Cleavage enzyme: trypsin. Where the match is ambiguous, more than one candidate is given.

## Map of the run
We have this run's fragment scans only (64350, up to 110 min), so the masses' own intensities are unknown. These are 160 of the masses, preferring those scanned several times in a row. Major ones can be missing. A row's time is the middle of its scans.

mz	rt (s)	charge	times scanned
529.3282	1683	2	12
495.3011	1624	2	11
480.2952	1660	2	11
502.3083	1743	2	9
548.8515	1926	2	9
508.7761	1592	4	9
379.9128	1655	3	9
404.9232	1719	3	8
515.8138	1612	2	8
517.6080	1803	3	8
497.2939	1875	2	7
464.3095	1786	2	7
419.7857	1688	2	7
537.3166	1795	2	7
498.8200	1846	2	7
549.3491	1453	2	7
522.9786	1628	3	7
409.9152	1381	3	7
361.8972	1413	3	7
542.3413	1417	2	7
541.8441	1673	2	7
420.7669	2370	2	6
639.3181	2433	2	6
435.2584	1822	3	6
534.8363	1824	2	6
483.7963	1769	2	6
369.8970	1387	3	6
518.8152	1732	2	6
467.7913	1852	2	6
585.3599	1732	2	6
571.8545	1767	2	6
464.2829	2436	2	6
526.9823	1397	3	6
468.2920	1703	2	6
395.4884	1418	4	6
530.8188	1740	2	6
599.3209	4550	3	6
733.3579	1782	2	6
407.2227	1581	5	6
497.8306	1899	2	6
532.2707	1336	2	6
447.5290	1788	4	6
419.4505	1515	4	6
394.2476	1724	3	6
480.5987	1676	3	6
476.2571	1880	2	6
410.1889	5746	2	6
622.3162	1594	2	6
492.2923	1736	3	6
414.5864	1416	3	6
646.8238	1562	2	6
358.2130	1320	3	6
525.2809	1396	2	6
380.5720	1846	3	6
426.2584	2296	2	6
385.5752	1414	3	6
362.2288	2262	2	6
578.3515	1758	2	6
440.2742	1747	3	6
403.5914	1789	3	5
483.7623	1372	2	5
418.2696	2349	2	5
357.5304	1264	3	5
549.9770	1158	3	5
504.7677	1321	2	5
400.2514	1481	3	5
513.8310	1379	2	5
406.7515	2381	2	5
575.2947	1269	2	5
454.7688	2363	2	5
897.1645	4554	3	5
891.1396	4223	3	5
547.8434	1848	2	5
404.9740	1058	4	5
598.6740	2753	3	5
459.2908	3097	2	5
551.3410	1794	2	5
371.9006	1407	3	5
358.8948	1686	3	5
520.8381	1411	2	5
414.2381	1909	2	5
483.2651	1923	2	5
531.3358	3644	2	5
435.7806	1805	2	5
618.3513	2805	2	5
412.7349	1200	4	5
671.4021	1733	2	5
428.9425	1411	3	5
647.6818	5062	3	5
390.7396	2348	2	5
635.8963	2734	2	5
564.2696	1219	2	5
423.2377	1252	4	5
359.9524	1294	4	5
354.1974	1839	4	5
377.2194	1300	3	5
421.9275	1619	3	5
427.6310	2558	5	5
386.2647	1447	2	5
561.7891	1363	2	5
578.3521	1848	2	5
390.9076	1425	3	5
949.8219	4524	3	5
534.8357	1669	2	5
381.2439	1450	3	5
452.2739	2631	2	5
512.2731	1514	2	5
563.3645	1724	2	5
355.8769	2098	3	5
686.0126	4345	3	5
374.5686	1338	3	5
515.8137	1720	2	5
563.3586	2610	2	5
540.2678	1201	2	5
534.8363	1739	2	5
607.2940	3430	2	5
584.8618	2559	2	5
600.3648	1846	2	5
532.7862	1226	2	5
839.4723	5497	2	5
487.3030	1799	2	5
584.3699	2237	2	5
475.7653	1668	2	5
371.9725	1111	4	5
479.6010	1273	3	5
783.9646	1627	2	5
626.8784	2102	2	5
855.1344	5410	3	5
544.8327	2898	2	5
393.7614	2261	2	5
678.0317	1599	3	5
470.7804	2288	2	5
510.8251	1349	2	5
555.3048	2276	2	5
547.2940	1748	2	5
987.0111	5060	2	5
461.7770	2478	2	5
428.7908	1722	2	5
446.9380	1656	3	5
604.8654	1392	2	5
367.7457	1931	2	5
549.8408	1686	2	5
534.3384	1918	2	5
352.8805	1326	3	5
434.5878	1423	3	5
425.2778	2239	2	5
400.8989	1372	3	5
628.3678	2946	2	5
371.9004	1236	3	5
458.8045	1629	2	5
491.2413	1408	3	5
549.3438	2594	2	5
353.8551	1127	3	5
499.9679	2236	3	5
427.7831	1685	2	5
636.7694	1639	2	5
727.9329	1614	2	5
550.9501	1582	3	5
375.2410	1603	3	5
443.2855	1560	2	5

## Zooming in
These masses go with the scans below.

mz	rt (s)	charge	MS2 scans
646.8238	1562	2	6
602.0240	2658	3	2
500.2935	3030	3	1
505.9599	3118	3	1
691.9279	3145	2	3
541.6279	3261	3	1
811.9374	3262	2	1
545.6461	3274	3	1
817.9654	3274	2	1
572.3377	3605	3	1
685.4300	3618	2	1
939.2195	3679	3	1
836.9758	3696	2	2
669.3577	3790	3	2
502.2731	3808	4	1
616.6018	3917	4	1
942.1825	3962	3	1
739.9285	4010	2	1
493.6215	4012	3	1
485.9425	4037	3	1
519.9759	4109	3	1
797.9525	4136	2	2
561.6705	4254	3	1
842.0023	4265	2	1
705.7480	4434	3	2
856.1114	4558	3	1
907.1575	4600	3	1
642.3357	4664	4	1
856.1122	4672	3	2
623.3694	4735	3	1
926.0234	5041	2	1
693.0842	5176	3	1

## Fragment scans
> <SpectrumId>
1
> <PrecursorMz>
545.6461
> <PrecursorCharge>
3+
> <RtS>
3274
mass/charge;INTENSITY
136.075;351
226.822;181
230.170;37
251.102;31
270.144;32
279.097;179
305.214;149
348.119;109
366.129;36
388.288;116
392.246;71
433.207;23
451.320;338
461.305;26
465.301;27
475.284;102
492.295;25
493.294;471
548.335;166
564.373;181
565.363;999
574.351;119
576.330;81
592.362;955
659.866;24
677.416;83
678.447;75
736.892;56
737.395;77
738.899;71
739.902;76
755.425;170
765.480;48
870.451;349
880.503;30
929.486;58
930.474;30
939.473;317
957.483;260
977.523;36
Match: [TMTpro]-STVYDSINK[TMTpro]
Posterior probability: 0.99
Annotation: imm. Y at 136.08 | YD-CO internal at 251.10 | YD internal at 279.10 | whole tag at 305.21 | YDS-H2O internal at 348.12 | YDS internal at 366.13 | b1 at 392.25 | y1 at 451.32 | a2 at 465.30 | b2-H2O at 475.28 | b2 at 493.29 | y2-NH3 at 548.34 | a3 at 564.37 | y2 at 565.36 | b3-H2O at 574.35 | b3 at 592.36 | y3 at 678.45 | b4 at 755.43 | y4 at 765.48 | b5 at 870.45 | y5 at 880.50 | a6 at 929.49 | b6-H2O at 939.47 | b6 at 957.48

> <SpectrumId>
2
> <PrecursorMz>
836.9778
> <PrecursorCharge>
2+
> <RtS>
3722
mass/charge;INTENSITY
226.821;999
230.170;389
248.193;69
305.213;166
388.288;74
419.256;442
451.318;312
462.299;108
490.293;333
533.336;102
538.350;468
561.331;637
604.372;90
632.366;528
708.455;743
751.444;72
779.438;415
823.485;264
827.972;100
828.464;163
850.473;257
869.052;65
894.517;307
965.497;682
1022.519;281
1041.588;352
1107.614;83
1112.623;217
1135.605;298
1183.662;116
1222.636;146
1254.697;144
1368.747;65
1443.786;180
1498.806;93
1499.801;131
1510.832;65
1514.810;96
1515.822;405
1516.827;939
Match: [TMTpro]-NAAAFADGISK[TMTpro]
Posterior probability: 0.99
Annotation: whole tag at 305.21 | b1 at 419.26 | y1 at 451.32 | a2 at 462.30 | b2 at 490.29 | a3 at 533.34 | y2 at 538.35 | b3 at 561.33 | a4 at 604.37 | b4 at 632.37 | y4 at 708.46 | a5 at 751.44 | b5 at 779.44 | y5 at 823.49 | precursor-H2O++ at 827.97 | precursor-NH3++ at 828.46 | b6 at 850.47 | y6 at 894.52 | b7 at 965.50 | b8 at 1022.52 | y7 at 1041.59 | a9 at 1107.61 | y8 at 1112.62 | b9 at 1135.61 | y9 at 1183.66 | b10 at 1222.64 | y10 at 1254.70

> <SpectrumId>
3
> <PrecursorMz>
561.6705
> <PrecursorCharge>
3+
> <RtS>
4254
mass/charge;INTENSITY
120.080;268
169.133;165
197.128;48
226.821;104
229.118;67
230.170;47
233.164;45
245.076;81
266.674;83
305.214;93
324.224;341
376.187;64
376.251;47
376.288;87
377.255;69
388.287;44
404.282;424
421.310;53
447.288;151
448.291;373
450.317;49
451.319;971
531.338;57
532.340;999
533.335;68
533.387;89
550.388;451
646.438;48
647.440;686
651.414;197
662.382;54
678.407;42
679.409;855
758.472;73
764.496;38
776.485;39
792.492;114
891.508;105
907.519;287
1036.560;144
Match: [TMTpro]-VQFIDEPVK[TMTpro]
Posterior probability: 0.99
Annotation: imm. F at 120.08 | PV-CO internal at 169.13 | PV internal at 197.13 | ID internal at 229.12 | DE internal at 245.08 | whole tag at 305.21 | y3++ at 324.22 | FID internal at 376.19 | a1 at 376.29 | b1 at 404.28 | y1 at 451.32 | b2 at 532.34 | y2 at 550.39 | y3 at 647.44 | a3 at 651.41 | b3-NH3 at 662.38 | b3 at 679.41 | y4-H2O at 758.47 | a4 at 764.50 | y4 at 776.49 | b4 at 792.49 | y5 at 891.51 | b5 at 907.52 | b6 at 1036.56

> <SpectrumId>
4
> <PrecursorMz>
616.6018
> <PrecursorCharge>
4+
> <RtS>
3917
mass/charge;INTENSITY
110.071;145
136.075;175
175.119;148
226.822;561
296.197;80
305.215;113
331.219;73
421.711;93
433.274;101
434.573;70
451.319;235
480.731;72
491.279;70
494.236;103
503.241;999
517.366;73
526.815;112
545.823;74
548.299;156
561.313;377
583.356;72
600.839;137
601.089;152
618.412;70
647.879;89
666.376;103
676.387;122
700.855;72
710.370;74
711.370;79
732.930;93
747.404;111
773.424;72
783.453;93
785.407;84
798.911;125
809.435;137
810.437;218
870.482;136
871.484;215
Match: [TMTpro]-EGEK[TMTpro]IEGLTLSHPAFAR
Posterior probability: 0.99
Annotation: imm. H at 110.07 | y1 at 175.12 | whole tag at 305.22 | b2 at 491.28 | b4++ at 526.82 | y10-NH3++ at 548.30 | y5 at 561.31 | b5++ at 583.36 | b6++ at 647.88 | b7++ at 676.39 | b8++ at 732.93 | b9++ at 783.45 | y7 at 785.41

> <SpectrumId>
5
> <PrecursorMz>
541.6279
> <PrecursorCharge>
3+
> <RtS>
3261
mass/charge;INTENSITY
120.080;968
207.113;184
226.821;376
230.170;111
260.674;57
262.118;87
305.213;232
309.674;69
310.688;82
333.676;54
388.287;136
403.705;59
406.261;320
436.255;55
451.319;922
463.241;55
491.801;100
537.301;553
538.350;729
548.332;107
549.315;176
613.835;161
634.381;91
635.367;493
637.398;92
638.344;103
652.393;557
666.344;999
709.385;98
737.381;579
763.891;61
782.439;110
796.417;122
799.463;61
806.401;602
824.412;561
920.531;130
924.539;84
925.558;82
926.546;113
Match: [TMTpro]-TMEASFNSK[TMTpro]
Posterior probability: 0.99
Annotation: imm. F at 120.08 | y2-H2O++ at 260.67 | FN internal at 262.12 | whole tag at 305.21 | b1 at 406.26 | y1 at 451.32 | b2 at 537.30 | y2 at 538.35 | y3-H2O at 634.38 | y3-NH3 at 635.37 | a3 at 638.34 | y3 at 652.39 | b3 at 666.34 | a4 at 709.39 | b4 at 737.38 | y4-NH3 at 782.44 | a5 at 796.42 | y4 at 799.46 | b5-H2O at 806.40 | b5 at 824.41

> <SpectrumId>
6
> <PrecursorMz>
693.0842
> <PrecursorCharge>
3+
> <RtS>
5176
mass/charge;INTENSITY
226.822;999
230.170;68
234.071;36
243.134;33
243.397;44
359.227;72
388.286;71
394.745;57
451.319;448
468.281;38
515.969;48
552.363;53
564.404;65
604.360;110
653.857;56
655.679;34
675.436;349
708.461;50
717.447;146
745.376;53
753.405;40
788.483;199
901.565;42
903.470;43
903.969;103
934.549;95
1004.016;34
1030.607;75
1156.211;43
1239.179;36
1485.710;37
Match: [TMTpro]-DIALALEIPEGTVK[TMTpro]
Posterior probability: 0.99
Annotation: y1 at 451.32 | b3 at 604.36 | y4 at 708.46 | b4 at 717.45 | b5 at 788.48 | b6 at 901.57 | y6 at 934.55 | b7 at 1030.61

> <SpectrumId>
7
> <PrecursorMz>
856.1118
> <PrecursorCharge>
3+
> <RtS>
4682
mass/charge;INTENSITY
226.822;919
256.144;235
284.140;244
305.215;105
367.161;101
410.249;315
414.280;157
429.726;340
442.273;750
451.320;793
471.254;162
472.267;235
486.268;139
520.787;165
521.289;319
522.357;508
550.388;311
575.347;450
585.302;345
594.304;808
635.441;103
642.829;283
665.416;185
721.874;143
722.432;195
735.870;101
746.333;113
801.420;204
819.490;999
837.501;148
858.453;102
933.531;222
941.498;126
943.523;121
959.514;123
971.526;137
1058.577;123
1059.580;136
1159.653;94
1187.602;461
Match: [TMTpro]-HPFDGITDPWYNPGDVK[TMTpro]
Posterior probability: 0.99
Annotation: PW-CO internal at 256.14 | PW internal at 284.14 | whole tag at 305.22 | y5++ at 410.25 | a1 at 414.28 | b5++ at 429.73 | b1 at 442.27 | y1 at 451.32 | b6++ at 486.27 | y2 at 550.39 | b8-H2O++ at 585.30 | b8++ at 594.30 | b9++ at 642.83 | y3 at 665.42 | y4 at 722.43 | b10++ at 735.87 | b4 at 801.42 | y5 at 819.49 | y6 at 933.53 | b6 at 971.53 | b8 at 1187.60
Likely interfering peptide: [TMTpro]-QAAPEGTVVGAQISIDSLAK[TMTpro] (3+), giving y2 at 522.36 | b3 at 575.35 | y3 at 635.44 | y5 at 837.50 | b7 at 959.51 | b8 at 1058.58

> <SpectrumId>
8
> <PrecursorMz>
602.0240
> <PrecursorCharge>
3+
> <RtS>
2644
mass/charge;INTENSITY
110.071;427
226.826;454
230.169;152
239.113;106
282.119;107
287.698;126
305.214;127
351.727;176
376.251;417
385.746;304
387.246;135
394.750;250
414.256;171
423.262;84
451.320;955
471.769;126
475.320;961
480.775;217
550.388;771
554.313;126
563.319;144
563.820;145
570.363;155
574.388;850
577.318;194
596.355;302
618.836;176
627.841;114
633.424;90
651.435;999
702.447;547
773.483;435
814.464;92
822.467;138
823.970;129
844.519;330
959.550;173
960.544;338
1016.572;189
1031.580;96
Match: [TMTpro]-AVVQAAN[Deamidated]GHTVK[TMTpro]
Posterior probability: 0.99
Annotation: imm. H at 110.07 | HT internal at 239.11 | whole tag at 305.21 | b1 at 376.25 | y4-H2O++ at 385.75 | y4++ at 394.75 | y5-H2O++ at 414.26 | y5++ at 423.26 | y1 at 451.32 | y6-H2O++ at 471.77 | b2 at 475.32 | y6++ at 480.78 | y2 at 550.39 | b3 at 574.39 | b9++ at 577.32 | b10-H2O++ at 618.84 | b10++ at 627.84 | y3-H2O at 633.42 | y3 at 651.44 | b4 at 702.45 | b5 at 773.48 | b6 at 844.52 | b7 at 959.55 | y6 at 960.54 | b8 at 1016.57 | y7 at 1031.58

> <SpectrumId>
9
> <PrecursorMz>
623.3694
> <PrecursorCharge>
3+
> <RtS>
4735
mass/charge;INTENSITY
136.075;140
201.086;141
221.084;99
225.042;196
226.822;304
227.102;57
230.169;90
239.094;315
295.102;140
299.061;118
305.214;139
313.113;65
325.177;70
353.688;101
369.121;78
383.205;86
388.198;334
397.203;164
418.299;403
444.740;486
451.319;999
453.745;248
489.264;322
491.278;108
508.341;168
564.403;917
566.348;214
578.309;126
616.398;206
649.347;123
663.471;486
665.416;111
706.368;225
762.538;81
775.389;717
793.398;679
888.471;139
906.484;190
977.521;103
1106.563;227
Match: [TMTpro]-ADSAGSLAEVVLK[TMTpro]
Posterior probability: 0.99
Annotation: AE internal at 201.09 | whole tag at 305.21 | y1 at 451.32 | b2 at 491.28 | y2 at 564.40 | b3 at 578.31 | b4 at 649.35 | y3 at 663.47 | b5 at 706.37 | y4 at 762.54 | b6-H2O at 775.39 | b6 at 793.40 | b7-H2O at 888.47 | b7 at 906.48 | b8 at 977.52 | b9 at 1106.56

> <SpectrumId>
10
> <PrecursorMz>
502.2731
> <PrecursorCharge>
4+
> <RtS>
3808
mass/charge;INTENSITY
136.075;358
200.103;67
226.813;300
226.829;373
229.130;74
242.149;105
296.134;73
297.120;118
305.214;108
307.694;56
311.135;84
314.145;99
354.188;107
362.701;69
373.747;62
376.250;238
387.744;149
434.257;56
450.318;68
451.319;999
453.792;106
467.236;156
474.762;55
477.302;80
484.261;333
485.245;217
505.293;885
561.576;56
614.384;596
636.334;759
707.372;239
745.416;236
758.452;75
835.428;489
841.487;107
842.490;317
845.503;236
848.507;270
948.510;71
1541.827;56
Match: [TMTpro]-AEMAQIQGQMYK[TMTpro]
Posterior probability: 0.50
Not ruled out: [TMTpro]-AEMAQLQGQMYK[TMTpro] - 0.50
These differ only by I and L, which have the same mass.
Annotation, assuming the first: imm. Y at 136.08 | AQ internal at 200.10 | QI internal at 242.15 | whole tag at 305.21 | y2++ at 307.69 | QGQ internal at 314.15 | b1 at 376.25 | y1 at 451.32 | a2 at 477.30 | b2 at 505.29 | y2 at 614.38 | b3 at 636.33 | b4 at 707.37 | y3 at 745.42 | b5 at 835.43 | b6 at 948.51

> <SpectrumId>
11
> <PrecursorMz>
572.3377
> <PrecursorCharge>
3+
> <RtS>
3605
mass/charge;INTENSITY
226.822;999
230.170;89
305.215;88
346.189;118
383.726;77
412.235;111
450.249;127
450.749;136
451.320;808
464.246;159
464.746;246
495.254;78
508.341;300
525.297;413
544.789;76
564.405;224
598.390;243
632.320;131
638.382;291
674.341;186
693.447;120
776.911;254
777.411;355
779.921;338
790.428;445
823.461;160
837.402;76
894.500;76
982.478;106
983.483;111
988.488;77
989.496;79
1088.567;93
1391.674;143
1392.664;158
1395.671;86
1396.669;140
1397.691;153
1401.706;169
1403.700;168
Match: [TMTpro]-GYLQGAQEIK[TMTpro]
Posterior probability: 0.99
Annotation: whole tag at 305.22 | y1 at 451.32 | b2 at 525.30 | y2 at 564.41 | b3 at 638.38 | y3 at 693.45 | b5 at 823.46 | b6 at 894.50

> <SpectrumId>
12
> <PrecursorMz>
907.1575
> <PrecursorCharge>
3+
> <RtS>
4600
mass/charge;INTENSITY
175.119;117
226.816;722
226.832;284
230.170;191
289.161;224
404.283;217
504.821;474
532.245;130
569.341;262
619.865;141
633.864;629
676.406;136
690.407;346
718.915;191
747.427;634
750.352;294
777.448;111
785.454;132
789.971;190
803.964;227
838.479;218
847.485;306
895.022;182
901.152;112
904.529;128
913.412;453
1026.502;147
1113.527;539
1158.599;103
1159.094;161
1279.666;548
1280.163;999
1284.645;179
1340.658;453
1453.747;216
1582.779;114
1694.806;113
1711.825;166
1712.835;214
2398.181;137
Match: [TMTpro]-VK[TMTpro]GDEELGGISIYAFNENR
Posterior probability: 0.99
Annotation: y1 at 175.12 | y2 at 289.16 | b1 at 404.28 | b4++ at 504.82 | y4 at 532.25 | b5++ at 569.34 | b6++ at 633.86 | b7++ at 690.41 | b8++ at 718.92 | b9++ at 747.43 | y6 at 750.35 | b10++ at 803.96 | b11-H2O++ at 838.48 | b11++ at 847.49 | b12-H2O++ at 895.02 | precursor-H2O+++ at 901.15 | y7 at 913.41 | y8 at 1026.50 | y9 at 1113.53 | y18++ at 1158.60 | y18++ M+1 at 1159.09 | y12 at 1340.66 | y13 at 1453.75 | y14 at 1582.78 | y15-NH3 at 1694.81 | y15 at 1711.83 | y15 M+1 at 1712.84

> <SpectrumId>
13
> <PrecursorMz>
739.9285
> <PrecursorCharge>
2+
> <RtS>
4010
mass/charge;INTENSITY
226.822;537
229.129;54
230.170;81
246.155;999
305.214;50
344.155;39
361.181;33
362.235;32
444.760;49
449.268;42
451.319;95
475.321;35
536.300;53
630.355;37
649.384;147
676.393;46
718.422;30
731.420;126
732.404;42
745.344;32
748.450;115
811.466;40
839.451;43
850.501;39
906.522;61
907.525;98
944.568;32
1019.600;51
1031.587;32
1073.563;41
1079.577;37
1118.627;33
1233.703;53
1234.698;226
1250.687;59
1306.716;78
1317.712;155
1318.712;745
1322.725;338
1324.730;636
Match: [TMTpro]-GSSLVTGIVDAR
Posterior probability: 0.99
Annotation: y2-NH3 at 229.13 | y2 at 246.16 | whole tag at 305.21 | y3-NH3 at 344.16 | y3 at 361.18 | b1 at 362.24 | b2 at 449.27 | b3 at 536.30 | y6 at 630.36 | b4 at 649.38 | precursor-NH3++ at 731.42 | b5 at 748.45 | b7 at 906.52 | b8 at 1019.60 | b10 at 1233.70

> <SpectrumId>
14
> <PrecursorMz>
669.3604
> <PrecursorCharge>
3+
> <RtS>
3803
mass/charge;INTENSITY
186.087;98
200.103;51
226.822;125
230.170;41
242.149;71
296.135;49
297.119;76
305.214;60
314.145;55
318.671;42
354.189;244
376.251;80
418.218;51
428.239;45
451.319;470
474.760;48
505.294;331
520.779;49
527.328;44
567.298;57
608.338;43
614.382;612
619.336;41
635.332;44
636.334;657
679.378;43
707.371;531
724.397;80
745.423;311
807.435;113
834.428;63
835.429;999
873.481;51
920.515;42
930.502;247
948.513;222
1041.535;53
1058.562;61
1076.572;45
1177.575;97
Match: [TMTpro]-AEMAQIQGQMYK[TMTpro]
Posterior probability: 0.50
Not ruled out: [TMTpro]-AEMAQLQGQMYK[TMTpro] - 0.50
These differ only by I and L, which have the same mass.
Annotation, assuming the first: QG internal at 186.09 | AQ internal at 200.10 | QI internal at 242.15 | whole tag at 305.21 | QGQ internal at 314.15 | b1 at 376.25 | y1 at 451.32 | b2 at 505.29 | a3 at 608.34 | y2 at 614.38 | b3 at 636.33 | a4 at 679.38 | b4 at 707.37 | y3 at 745.42 | a5 at 807.44 | b5 at 835.43 | y4 at 873.48 | a6 at 920.52 | y5 at 930.50 | b6 at 948.51 | y6-NH3 at 1041.54 | y6 at 1058.56 | b7 at 1076.57

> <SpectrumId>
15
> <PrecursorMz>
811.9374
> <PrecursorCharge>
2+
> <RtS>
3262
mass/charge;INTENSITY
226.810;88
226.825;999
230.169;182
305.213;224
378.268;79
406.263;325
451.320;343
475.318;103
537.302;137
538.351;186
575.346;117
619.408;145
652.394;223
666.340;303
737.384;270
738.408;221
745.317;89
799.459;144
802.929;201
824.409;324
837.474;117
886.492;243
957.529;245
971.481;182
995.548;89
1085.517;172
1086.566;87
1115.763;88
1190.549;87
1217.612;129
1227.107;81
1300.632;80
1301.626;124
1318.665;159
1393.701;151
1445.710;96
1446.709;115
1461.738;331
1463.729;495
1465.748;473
Same neutral mass as scan 5, at another charge and at about the same time. The peaks in common include that scan's b2, b3, b4, b5, y1, y2, y3 and y4.
Match: [TMTpro]-TMEASFNSK[TMTpro]
Posterior probability: 0.99
Annotation: whole tag at 305.21 | a1 at 378.27 | b1 at 406.26 | y1 at 451.32 | b2 at 537.30 | y2 at 538.35 | y3 at 652.39 | b3 at 666.34 | b4 at 737.38 | y4 at 799.46 | precursor-H2O++ at 802.93 | b5 at 824.41 | y5 at 886.49 | y6 at 957.53 | b6 at 971.48 | b7 at 1085.52 | y7 at 1086.57 | y8 at 1217.61

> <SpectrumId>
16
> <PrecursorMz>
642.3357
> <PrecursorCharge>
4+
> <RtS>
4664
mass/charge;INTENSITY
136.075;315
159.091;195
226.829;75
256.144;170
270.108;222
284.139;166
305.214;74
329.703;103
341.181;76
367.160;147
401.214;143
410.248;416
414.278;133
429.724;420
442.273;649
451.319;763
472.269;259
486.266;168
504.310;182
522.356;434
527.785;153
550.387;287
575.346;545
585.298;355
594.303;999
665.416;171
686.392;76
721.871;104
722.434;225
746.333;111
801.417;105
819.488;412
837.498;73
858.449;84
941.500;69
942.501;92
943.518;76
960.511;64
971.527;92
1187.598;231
The same neutral mass as scan 7, at another charge and at about the same time. Shared peaks include that scan's b8, b8++, y1, y2, y3, y4, y5 and y5++.
Match: [TMTpro]-HPFDGITDPWYNPGDVK[TMTpro]
Posterior probability: 0.99
Annotation: imm. Y at 136.08 | imm. W at 159.09 | PW-CO internal at 256.14 | PGD internal at 270.11 | PW internal at 284.14 | whole tag at 305.21 | b4++ at 401.21 | y5++ at 410.25 | a1 at 414.28 | b5++ at 429.72 | b1 at 442.27 | y1 at 451.32 | b6++ at 486.27 | b7-H2O++ at 527.79 | y2 at 550.39 | b8-H2O++ at 585.30 | b8++ at 594.30 | y3 at 665.42 | b3 at 686.39 | y4 at 722.43 | b4 at 801.42 | y5 at 819.49 | b5 at 858.45 | b6 at 971.53 | b8 at 1187.60

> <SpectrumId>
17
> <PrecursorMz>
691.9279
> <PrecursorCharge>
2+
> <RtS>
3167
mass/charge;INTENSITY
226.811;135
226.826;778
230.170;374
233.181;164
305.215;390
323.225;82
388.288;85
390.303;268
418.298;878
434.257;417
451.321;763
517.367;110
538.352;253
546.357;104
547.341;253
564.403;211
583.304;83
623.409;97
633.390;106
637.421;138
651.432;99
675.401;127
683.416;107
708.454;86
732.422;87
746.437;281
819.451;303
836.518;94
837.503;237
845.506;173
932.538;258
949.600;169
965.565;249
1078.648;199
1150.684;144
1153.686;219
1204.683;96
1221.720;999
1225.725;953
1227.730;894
Match: [TMTpro]-LQ[Deamidated]QAVSK[TMTpro]
Posterior probability: 0.65
Not ruled out: [TMTpro]-LQQ[Deamidated]AVSK[TMTpro] - 0.35
The site of the modification is ambiguous.
Annotation, assuming the first: whole tag at 305.22 | a1 at 390.30 | b1 at 418.30 | y1 at 451.32 | y2 at 538.35 | b2 at 547.34 | y3 at 637.42 | b3 at 675.40 | precursor-NH3++ at 683.42 | y4 at 708.45 | b4 at 746.44 | y5 at 836.52 | b5 at 845.51 | b6 at 932.54 | y6 at 965.57

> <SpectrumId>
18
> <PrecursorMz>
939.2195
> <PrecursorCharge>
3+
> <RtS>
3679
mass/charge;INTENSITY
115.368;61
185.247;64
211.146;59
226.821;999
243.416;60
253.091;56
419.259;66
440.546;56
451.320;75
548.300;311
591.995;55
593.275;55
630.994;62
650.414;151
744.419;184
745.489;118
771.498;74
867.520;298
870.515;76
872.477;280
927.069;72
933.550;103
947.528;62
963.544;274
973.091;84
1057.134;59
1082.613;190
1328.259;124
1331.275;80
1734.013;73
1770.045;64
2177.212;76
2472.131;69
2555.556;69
Match: [TMTpro]-NEPVQPIPQK[TMTpro]LPTDAQK[TMTpro]
Posterior probability: 0.99
Annotation: b1 at 419.26 | y1 at 451.32 | b2 at 548.30 | y3 at 650.41 | b4 at 744.42 | IPQK[TMTpro] internal at 771.50 | y10++ at 867.52 | b10++ at 870.52 | b5 at 872.48 | b11++ at 927.07 | precursor-NH3+++ at 933.55 | y6 at 963.54 | b7 at 1082.61

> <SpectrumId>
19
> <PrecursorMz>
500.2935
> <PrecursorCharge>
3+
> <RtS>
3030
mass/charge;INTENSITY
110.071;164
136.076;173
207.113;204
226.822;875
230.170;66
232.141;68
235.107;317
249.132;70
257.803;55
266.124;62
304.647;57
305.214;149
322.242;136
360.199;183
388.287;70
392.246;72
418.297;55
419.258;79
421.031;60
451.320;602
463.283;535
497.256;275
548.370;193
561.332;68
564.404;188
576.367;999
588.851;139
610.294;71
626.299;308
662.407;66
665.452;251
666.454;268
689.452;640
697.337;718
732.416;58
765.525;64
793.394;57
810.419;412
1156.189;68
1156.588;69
Match: [TMTpro]-SALIIAEHQGR
Posterior probability: 0.99
Annotation: imm. H at 110.07 | y2 at 232.14 | y4++ at 249.13 | HQ internal at 266.12 | y5-H2O++ at 304.65 | whole tag at 305.21 | y3 at 360.20 | b1 at 392.25 | b2 at 463.28 | y4 at 497.26 | a3 at 548.37 | b8-H2O++ at 561.33 | b3 at 576.37 | y5 at 626.30 | b4 at 689.45 | y6 at 697.34 | y7-NH3 at 793.39 | y7 at 810.42

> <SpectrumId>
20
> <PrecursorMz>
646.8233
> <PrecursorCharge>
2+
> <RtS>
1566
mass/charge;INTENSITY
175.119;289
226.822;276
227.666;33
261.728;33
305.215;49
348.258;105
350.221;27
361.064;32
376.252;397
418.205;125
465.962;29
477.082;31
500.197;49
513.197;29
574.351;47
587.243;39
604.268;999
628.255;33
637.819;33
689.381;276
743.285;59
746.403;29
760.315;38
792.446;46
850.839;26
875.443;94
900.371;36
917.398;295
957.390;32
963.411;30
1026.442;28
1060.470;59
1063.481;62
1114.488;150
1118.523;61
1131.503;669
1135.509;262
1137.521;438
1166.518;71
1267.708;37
Match: [TMTpro]-APTDGEQDR
Posterior probability: 0.99
Annotation: y1 at 175.12 | whole tag at 305.22 | a1 at 348.26 | b1 at 376.25 | y3 at 418.21 | PTDGE internal at 500.20 | b3 at 574.35 | y5-NH3 at 587.24 | y5 at 604.27 | PTDGEQ internal at 628.26 | precursor-H2O++ at 637.82 | b4 at 689.38 | b5 at 746.40 | b6 at 875.44 | y8-NH3 at 900.37 | y8 at 917.40 | b8 at 1118.52

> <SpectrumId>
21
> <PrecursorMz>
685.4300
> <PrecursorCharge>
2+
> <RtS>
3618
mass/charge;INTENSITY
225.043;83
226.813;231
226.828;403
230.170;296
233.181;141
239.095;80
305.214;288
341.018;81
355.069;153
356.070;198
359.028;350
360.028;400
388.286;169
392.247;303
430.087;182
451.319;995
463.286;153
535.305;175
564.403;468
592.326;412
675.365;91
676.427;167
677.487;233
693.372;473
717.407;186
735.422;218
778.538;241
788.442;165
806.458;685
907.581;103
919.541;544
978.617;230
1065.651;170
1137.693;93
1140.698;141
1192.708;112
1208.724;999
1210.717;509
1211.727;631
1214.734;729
Match: [TMTpro]-SAETLLK[TMTpro]
Posterior probability: 0.99
Annotation: whole tag at 305.21 | b1 at 392.25 | y1 at 451.32 | b2 at 463.29 | y2 at 564.40 | b3 at 592.33 | b4-H2O at 675.37 | precursor-H2O++ at 676.43 | y3 at 677.49 | b4 at 693.37 | y4 at 778.54 | b5-H2O at 788.44 | b5 at 806.46 | y5 at 907.58 | b6 at 919.54 | y6 at 978.62

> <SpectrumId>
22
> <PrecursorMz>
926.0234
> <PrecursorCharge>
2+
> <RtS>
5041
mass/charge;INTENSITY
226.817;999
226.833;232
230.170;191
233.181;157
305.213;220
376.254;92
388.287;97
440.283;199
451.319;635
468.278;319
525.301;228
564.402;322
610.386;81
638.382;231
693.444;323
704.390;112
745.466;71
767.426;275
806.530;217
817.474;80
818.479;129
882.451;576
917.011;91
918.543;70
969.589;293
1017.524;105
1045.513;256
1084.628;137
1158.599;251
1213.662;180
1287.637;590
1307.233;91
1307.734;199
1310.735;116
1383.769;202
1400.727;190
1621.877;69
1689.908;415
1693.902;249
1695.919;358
Match: [TMTpro]-YGIEDYLEIK[TMTpro]
Posterior probability: 0.99
Annotation: whole tag at 305.21 | a1 at 440.28 | y1 at 451.32 | b1 at 468.28 | b2 at 525.30 | y2 at 564.40 | a3 at 610.39 | b3 at 638.38 | y3 at 693.44 | b4 at 767.43 | y4 at 806.53 | b5 at 882.45 | precursor-H2O++ at 917.01 | y5 at 969.59 | a6 at 1017.52 | b6 at 1045.51 | y6 at 1084.63 | b7 at 1158.60 | y7 at 1213.66 | b8 at 1287.64 | y9 at 1383.77 | b9 at 1400.73

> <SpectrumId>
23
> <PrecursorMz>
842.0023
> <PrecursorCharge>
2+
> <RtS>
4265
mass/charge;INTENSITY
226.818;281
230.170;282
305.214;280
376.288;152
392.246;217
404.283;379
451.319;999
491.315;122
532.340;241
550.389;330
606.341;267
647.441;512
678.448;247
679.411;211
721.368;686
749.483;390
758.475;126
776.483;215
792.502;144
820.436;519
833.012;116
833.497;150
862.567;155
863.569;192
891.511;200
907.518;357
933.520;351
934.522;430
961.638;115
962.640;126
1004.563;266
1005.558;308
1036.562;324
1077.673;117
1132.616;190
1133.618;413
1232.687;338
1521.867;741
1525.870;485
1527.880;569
The same neutral mass as scan 3, in a different charge state and at about the same time. Recurring here: that scan's b3, b5, b6, y1, y2, y3, y4 and y5.
Match: [TMTpro]-VQFIDEPVK[TMTpro]
Posterior probability: 0.99
Annotation: whole tag at 305.21 | a1 at 376.29 | b1 at 404.28 | y1 at 451.32 | b2 at 532.34 | y2 at 550.39 | y3 at 647.44 | b3 at 679.41 | y4-H2O at 758.48 | y4 at 776.48 | precursor-NH3++ at 833.50 | y5 at 891.51 | b5 at 907.52 | b6 at 1036.56 | b7 at 1133.62 | b8 at 1232.69

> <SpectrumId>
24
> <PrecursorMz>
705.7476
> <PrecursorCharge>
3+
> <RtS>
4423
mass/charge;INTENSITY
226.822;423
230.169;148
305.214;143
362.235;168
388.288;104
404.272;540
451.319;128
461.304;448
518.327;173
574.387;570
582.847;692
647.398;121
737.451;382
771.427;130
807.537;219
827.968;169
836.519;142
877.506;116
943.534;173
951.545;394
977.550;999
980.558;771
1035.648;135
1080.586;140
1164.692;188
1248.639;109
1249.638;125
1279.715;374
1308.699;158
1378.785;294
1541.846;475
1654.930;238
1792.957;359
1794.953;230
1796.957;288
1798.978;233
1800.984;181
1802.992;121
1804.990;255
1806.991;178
Match: [TMTpro]-GVIYVDEIDK[TMTpro]ISR
Posterior probability: 0.99
Annotation: whole tag at 305.21 | b1 at 362.24 | y4++ at 404.27 | b2 at 461.30 | y6++ at 518.33 | b3 at 574.39 | y7++ at 582.85 | b4 at 737.45 | y10++ at 771.43 | y4 at 807.54 | y11++ at 827.97 | b5 at 836.52 | y12++ at 877.51 | b6 at 951.55 | y6 at 1035.65 | b7 at 1080.59 | y7 at 1164.69 | y8 at 1279.72 | b9 at 1308.70 | y9 at 1378.79 | y10 at 1541.85 | y11 at 1654.93

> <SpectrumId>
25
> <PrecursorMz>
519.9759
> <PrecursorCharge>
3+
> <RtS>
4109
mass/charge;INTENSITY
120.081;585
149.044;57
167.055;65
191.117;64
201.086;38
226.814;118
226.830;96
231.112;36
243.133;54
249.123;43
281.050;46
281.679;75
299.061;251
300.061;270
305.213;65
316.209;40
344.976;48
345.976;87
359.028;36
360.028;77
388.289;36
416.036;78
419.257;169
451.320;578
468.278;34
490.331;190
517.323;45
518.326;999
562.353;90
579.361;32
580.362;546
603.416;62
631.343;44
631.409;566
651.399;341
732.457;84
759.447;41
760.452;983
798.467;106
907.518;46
Match: [TMTpro]-GGVIEFAEK[TMTpro]
Posterior probability: 0.99
Annotation: imm. F at 120.08 | AE internal at 201.09 | IE internal at 243.13 | y2-H2O++ at 281.68 | whole tag at 305.21 | b2 at 419.26 | y1 at 451.32 | a3 at 490.33 | b3 at 518.33 | y2-H2O at 562.35 | y2 at 580.36 | a4 at 603.42 | b4 at 631.41 | y3 at 651.40 | a5 at 732.46 | b5 at 760.45 | y4 at 798.47 | b6 at 907.52

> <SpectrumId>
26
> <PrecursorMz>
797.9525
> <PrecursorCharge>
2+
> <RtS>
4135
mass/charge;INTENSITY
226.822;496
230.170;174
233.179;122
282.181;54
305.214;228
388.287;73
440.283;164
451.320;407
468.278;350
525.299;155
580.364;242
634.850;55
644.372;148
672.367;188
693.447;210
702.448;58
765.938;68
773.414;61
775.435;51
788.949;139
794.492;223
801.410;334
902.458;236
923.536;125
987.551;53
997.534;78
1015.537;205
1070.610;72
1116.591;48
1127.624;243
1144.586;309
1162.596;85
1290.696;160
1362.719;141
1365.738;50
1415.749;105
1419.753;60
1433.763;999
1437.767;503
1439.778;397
Match: [TMTpro]-YGFETLEK[TMTpro]
Posterior probability: 0.99
Annotation: whole tag at 305.21 | a1 at 440.28 | y1 at 451.32 | b1 at 468.28 | b2 at 525.30 | y2 at 580.36 | a3 at 644.37 | b3 at 672.37 | y3 at 693.45 | a4 at 773.41 | precursor-H2O++ at 788.95 | y4 at 794.49 | b4 at 801.41 | b5 at 902.46 | y5 at 923.54 | a6 at 987.55 | b6-H2O at 997.53 | b6 at 1015.54 | y6 at 1070.61 | a7 at 1116.59 | y7 at 1127.62 | b7 at 1144.59

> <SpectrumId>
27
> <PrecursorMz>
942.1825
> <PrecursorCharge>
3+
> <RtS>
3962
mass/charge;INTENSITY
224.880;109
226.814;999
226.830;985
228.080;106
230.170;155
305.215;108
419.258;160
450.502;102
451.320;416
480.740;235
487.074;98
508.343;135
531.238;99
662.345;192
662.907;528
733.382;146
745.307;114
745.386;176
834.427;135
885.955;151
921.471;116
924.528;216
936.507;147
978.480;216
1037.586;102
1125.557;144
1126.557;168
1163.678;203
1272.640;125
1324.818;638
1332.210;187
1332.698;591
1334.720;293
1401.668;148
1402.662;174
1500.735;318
Match: [TMTpro]-NGGEATSGFFEVPK[TMTpro]NETK[TMTpro]
Posterior probability: 0.99
Annotation: whole tag at 305.22 | b1 at 419.26 | y1 at 451.32 | b4 at 662.35 | y6++ at 662.91 | b5 at 733.38 | b6 at 834.43 | b7 at 921.47 | precursor-NH3+++ at 936.51 | b8 at 978.48 | y13-H2O++ at 1037.59 | b9 at 1125.56 | b9 M+1 at 1126.56 | b10 at 1272.64 | y6 at 1324.82 | b11 at 1401.67 | b11 M+1 at 1402.66 | b12 at 1500.74

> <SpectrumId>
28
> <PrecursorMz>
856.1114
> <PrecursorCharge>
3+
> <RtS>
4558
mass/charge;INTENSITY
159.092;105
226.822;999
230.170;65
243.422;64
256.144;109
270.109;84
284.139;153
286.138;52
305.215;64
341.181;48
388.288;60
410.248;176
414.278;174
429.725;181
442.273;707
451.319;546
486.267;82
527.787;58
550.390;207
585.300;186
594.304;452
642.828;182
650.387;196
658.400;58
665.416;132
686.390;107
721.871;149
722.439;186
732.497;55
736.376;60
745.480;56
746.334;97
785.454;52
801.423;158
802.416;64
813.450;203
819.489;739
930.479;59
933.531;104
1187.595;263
The same precursor as scan 7, but 2 min earlier. The peaks in common include scan 7's b9++, y1, y2, y3, y4, y5, y5++ and y6.
Match: [TMTpro]-HPFDGITDPWYNPGDVK[TMTpro]
Posterior probability: 0.99
Annotation: imm. W at 159.09 | PW-CO internal at 256.14 | PGD internal at 270.11 | PW internal at 284.14 | DGI internal at 286.14 | whole tag at 305.22 | y5++ at 410.25 | a1 at 414.28 | b5++ at 429.73 | b1 at 442.27 | y1 at 451.32 | b6++ at 486.27 | b7-H2O++ at 527.79 | y2 at 550.39 | b8-H2O++ at 585.30 | b8++ at 594.30 | b9++ at 642.83 | a3 at 658.40 | y3 at 665.42 | b3 at 686.39 | y4 at 722.44 | b4 at 801.42 | y5 at 819.49 | y6 at 933.53 | b8 at 1187.60

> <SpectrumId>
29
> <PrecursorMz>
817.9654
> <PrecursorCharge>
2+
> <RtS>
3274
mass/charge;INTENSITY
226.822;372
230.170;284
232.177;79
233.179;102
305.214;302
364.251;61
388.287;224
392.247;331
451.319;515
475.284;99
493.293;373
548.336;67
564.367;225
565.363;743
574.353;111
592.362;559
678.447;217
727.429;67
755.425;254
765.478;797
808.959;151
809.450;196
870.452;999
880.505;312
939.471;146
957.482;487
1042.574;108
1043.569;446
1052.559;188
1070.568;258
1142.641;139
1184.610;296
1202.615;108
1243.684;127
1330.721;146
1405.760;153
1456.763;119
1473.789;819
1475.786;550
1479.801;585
The same neutral mass as scan 1, at another charge and at about the same time. Recurring here: that scan's b4, b5, b6, y1, y2, y3, y4 and y5.
Match: [TMTpro]-STVYDSINK[TMTpro]
Posterior probability: 0.99
Annotation: whole tag at 305.21 | a1 at 364.25 | b1 at 392.25 | y1 at 451.32 | b2-H2O at 475.28 | b2 at 493.29 | y2-NH3 at 548.34 | a3 at 564.37 | y2 at 565.36 | b3-H2O at 574.35 | b3 at 592.36 | y3 at 678.45 | a4 at 727.43 | b4 at 755.43 | y4 at 765.48 | precursor-H2O++ at 808.96 | precursor-NH3++ at 809.45 | b5 at 870.45 | y5 at 880.51 | b6-H2O at 939.47 | b6 at 957.48 | a7 at 1042.57 | y6 at 1043.57 | b7-H2O at 1052.56 | b7 at 1070.57 | y7 at 1142.64 | b8 at 1184.61 | y8 at 1243.68

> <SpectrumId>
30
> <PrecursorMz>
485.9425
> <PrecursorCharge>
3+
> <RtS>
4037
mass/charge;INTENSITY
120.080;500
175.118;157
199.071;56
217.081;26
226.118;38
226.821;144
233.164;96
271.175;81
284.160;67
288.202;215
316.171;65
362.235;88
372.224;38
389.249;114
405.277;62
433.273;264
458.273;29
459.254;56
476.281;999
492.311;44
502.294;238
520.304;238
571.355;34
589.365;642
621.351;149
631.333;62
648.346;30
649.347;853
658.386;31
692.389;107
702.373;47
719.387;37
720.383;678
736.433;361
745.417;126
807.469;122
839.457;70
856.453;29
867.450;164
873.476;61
Match: [TMTpro]-GASEAFISTLR
Posterior probability: 0.99
Annotation: imm. F at 120.08 | y1 at 175.12 | SE-H2O internal at 199.07 | SE internal at 217.08 | y2-NH3 at 271.18 | y2 at 288.20 | b1 at 362.24 | y3-NH3 at 372.22 | y3 at 389.25 | a2 at 405.28 | b2 at 433.27 | y4-H2O at 458.27 | y4-NH3 at 459.25 | y4 at 476.28 | a3 at 492.31 | b3-H2O at 502.29 | b3 at 520.30 | y5-H2O at 571.36 | y5 at 589.37 | a4 at 621.35 | b4-H2O at 631.33 | b4 at 649.35 | a5 at 692.39 | b5-H2O at 702.37 | b5 at 720.38 | y6 at 736.43 | y7 at 807.47 | a6 at 839.46 | b6 at 867.45

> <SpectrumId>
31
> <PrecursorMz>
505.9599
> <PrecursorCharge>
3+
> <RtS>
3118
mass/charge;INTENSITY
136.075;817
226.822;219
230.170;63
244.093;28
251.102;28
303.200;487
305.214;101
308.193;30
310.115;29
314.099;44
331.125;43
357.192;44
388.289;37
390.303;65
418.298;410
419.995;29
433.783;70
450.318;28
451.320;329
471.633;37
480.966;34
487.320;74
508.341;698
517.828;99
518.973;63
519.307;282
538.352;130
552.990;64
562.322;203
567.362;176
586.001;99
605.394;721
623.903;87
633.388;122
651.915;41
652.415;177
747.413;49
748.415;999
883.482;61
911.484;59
Match: [TMTpro]-LSQDYPGK[TMTpro]
Posterior probability: 0.99
Annotation: imm. Y at 136.08 | QD internal at 244.09 | y3++ at 303.20 | whole tag at 305.21 | SQD internal at 331.13 | a1 at 390.30 | b1 at 418.30 | y1 at 451.32 | b2-H2O at 487.32 | y2 at 508.34 | y3 at 605.39 | b3 at 633.39 | b4 at 748.42 | y5 at 883.48 | b5 at 911.48

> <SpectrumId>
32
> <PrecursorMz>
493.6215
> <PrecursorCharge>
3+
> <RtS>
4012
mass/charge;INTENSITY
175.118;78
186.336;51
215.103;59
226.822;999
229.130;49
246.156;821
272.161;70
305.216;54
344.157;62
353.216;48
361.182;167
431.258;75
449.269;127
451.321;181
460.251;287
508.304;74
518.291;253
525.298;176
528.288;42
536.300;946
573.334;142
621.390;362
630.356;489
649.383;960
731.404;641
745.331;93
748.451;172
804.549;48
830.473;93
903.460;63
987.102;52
Same neutral mass as scan 13, at another charge and at about the same time. Shared peaks include scan 13's b2, b3, b4, b5, y2, y3 and y6.
Match: [TMTpro]-GSSLVTGIVDAR
Posterior probability: 0.99
Annotation: y1 at 175.12 | VD internal at 215.10 | y2-NH3 at 229.13 | y2 at 246.16 | TGI internal at 272.16 | whole tag at 305.22 | y3-NH3 at 344.16 | y3 at 361.18 | b2-H2O at 431.26 | b2 at 449.27 | y4 at 460.25 | a3 at 508.30 | b3-H2O at 518.29 | b3 at 536.30 | y5 at 573.33 | a4 at 621.39 | y6 at 630.36 | b4 at 649.38 | y7 at 731.40 | b5 at 748.45 | y8 at 830.47

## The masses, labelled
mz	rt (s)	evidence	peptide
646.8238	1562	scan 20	[TMTpro]-APTDGEQDR
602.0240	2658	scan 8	[TMTpro]-AVVQAAN[Deamidated]GHTVK[TMTpro]
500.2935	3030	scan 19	[TMTpro]-SALIIAEHQGR
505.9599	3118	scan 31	[TMTpro]-LSQDYPGK[TMTpro]
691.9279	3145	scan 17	[TMTpro]-LQ[Deamidated]QAVSK[TMTpro] (site uncertain)
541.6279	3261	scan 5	[TMTpro]-TMEASFNSK[TMTpro]
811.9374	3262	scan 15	[TMTpro]-TMEASFNSK[TMTpro]
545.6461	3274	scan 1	[TMTpro]-STVYDSINK[TMTpro]
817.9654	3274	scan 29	[TMTpro]-STVYDSINK[TMTpro]
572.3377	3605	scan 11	[TMTpro]-GYLQGAQEIK[TMTpro]
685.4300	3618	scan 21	[TMTpro]-SAETLLK[TMTpro]
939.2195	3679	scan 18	[TMTpro]-NEPVQPIPQK[TMTpro]LPTDAQK[TMTpro]
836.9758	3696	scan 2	[TMTpro]-NAAAFADGISK[TMTpro]
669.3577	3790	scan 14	[TMTpro]-AEMAQIQGQMYK[TMTpro] (I or L uncertain)
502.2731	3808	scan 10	[TMTpro]-AEMAQIQGQMYK[TMTpro] (I or L uncertain)
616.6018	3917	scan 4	[TMTpro]-EGEK[TMTpro]IEGLTLSHPAFAR
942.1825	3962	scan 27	[TMTpro]-NGGEATSGFFEVPK[TMTpro]NETK[TMTpro]
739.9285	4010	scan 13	[TMTpro]-GSSLVTGIVDAR
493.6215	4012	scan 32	[TMTpro]-GSSLVTGIVDAR
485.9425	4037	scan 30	[TMTpro]-GASEAFISTLR
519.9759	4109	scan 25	[TMTpro]-GGVIEFAEK[TMTpro]
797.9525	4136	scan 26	[TMTpro]-YGFETLEK[TMTpro]
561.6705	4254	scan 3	[TMTpro]-VQFIDEPVK[TMTpro]
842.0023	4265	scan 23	[TMTpro]-VQFIDEPVK[TMTpro]
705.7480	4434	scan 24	[TMTpro]-GVIYVDEIDK[TMTpro]ISR
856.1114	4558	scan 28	[TMTpro]-HPFDGITDPWYNPGDVK[TMTpro]
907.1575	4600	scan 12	[TMTpro]-VK[TMTpro]GDEELGGISIYAFNENR
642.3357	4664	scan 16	[TMTpro]-HPFDGITDPWYNPGDVK[TMTpro]
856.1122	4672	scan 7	[TMTpro]-HPFDGITDPWYNPGDVK[TMTpro]
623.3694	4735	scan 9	[TMTpro]-ADSAGSLAEVVLK[TMTpro]
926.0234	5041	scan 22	[TMTpro]-YGIEDYLEIK[TMTpro]
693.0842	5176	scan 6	[TMTpro]-DIALALEIPEGTVK[TMTpro]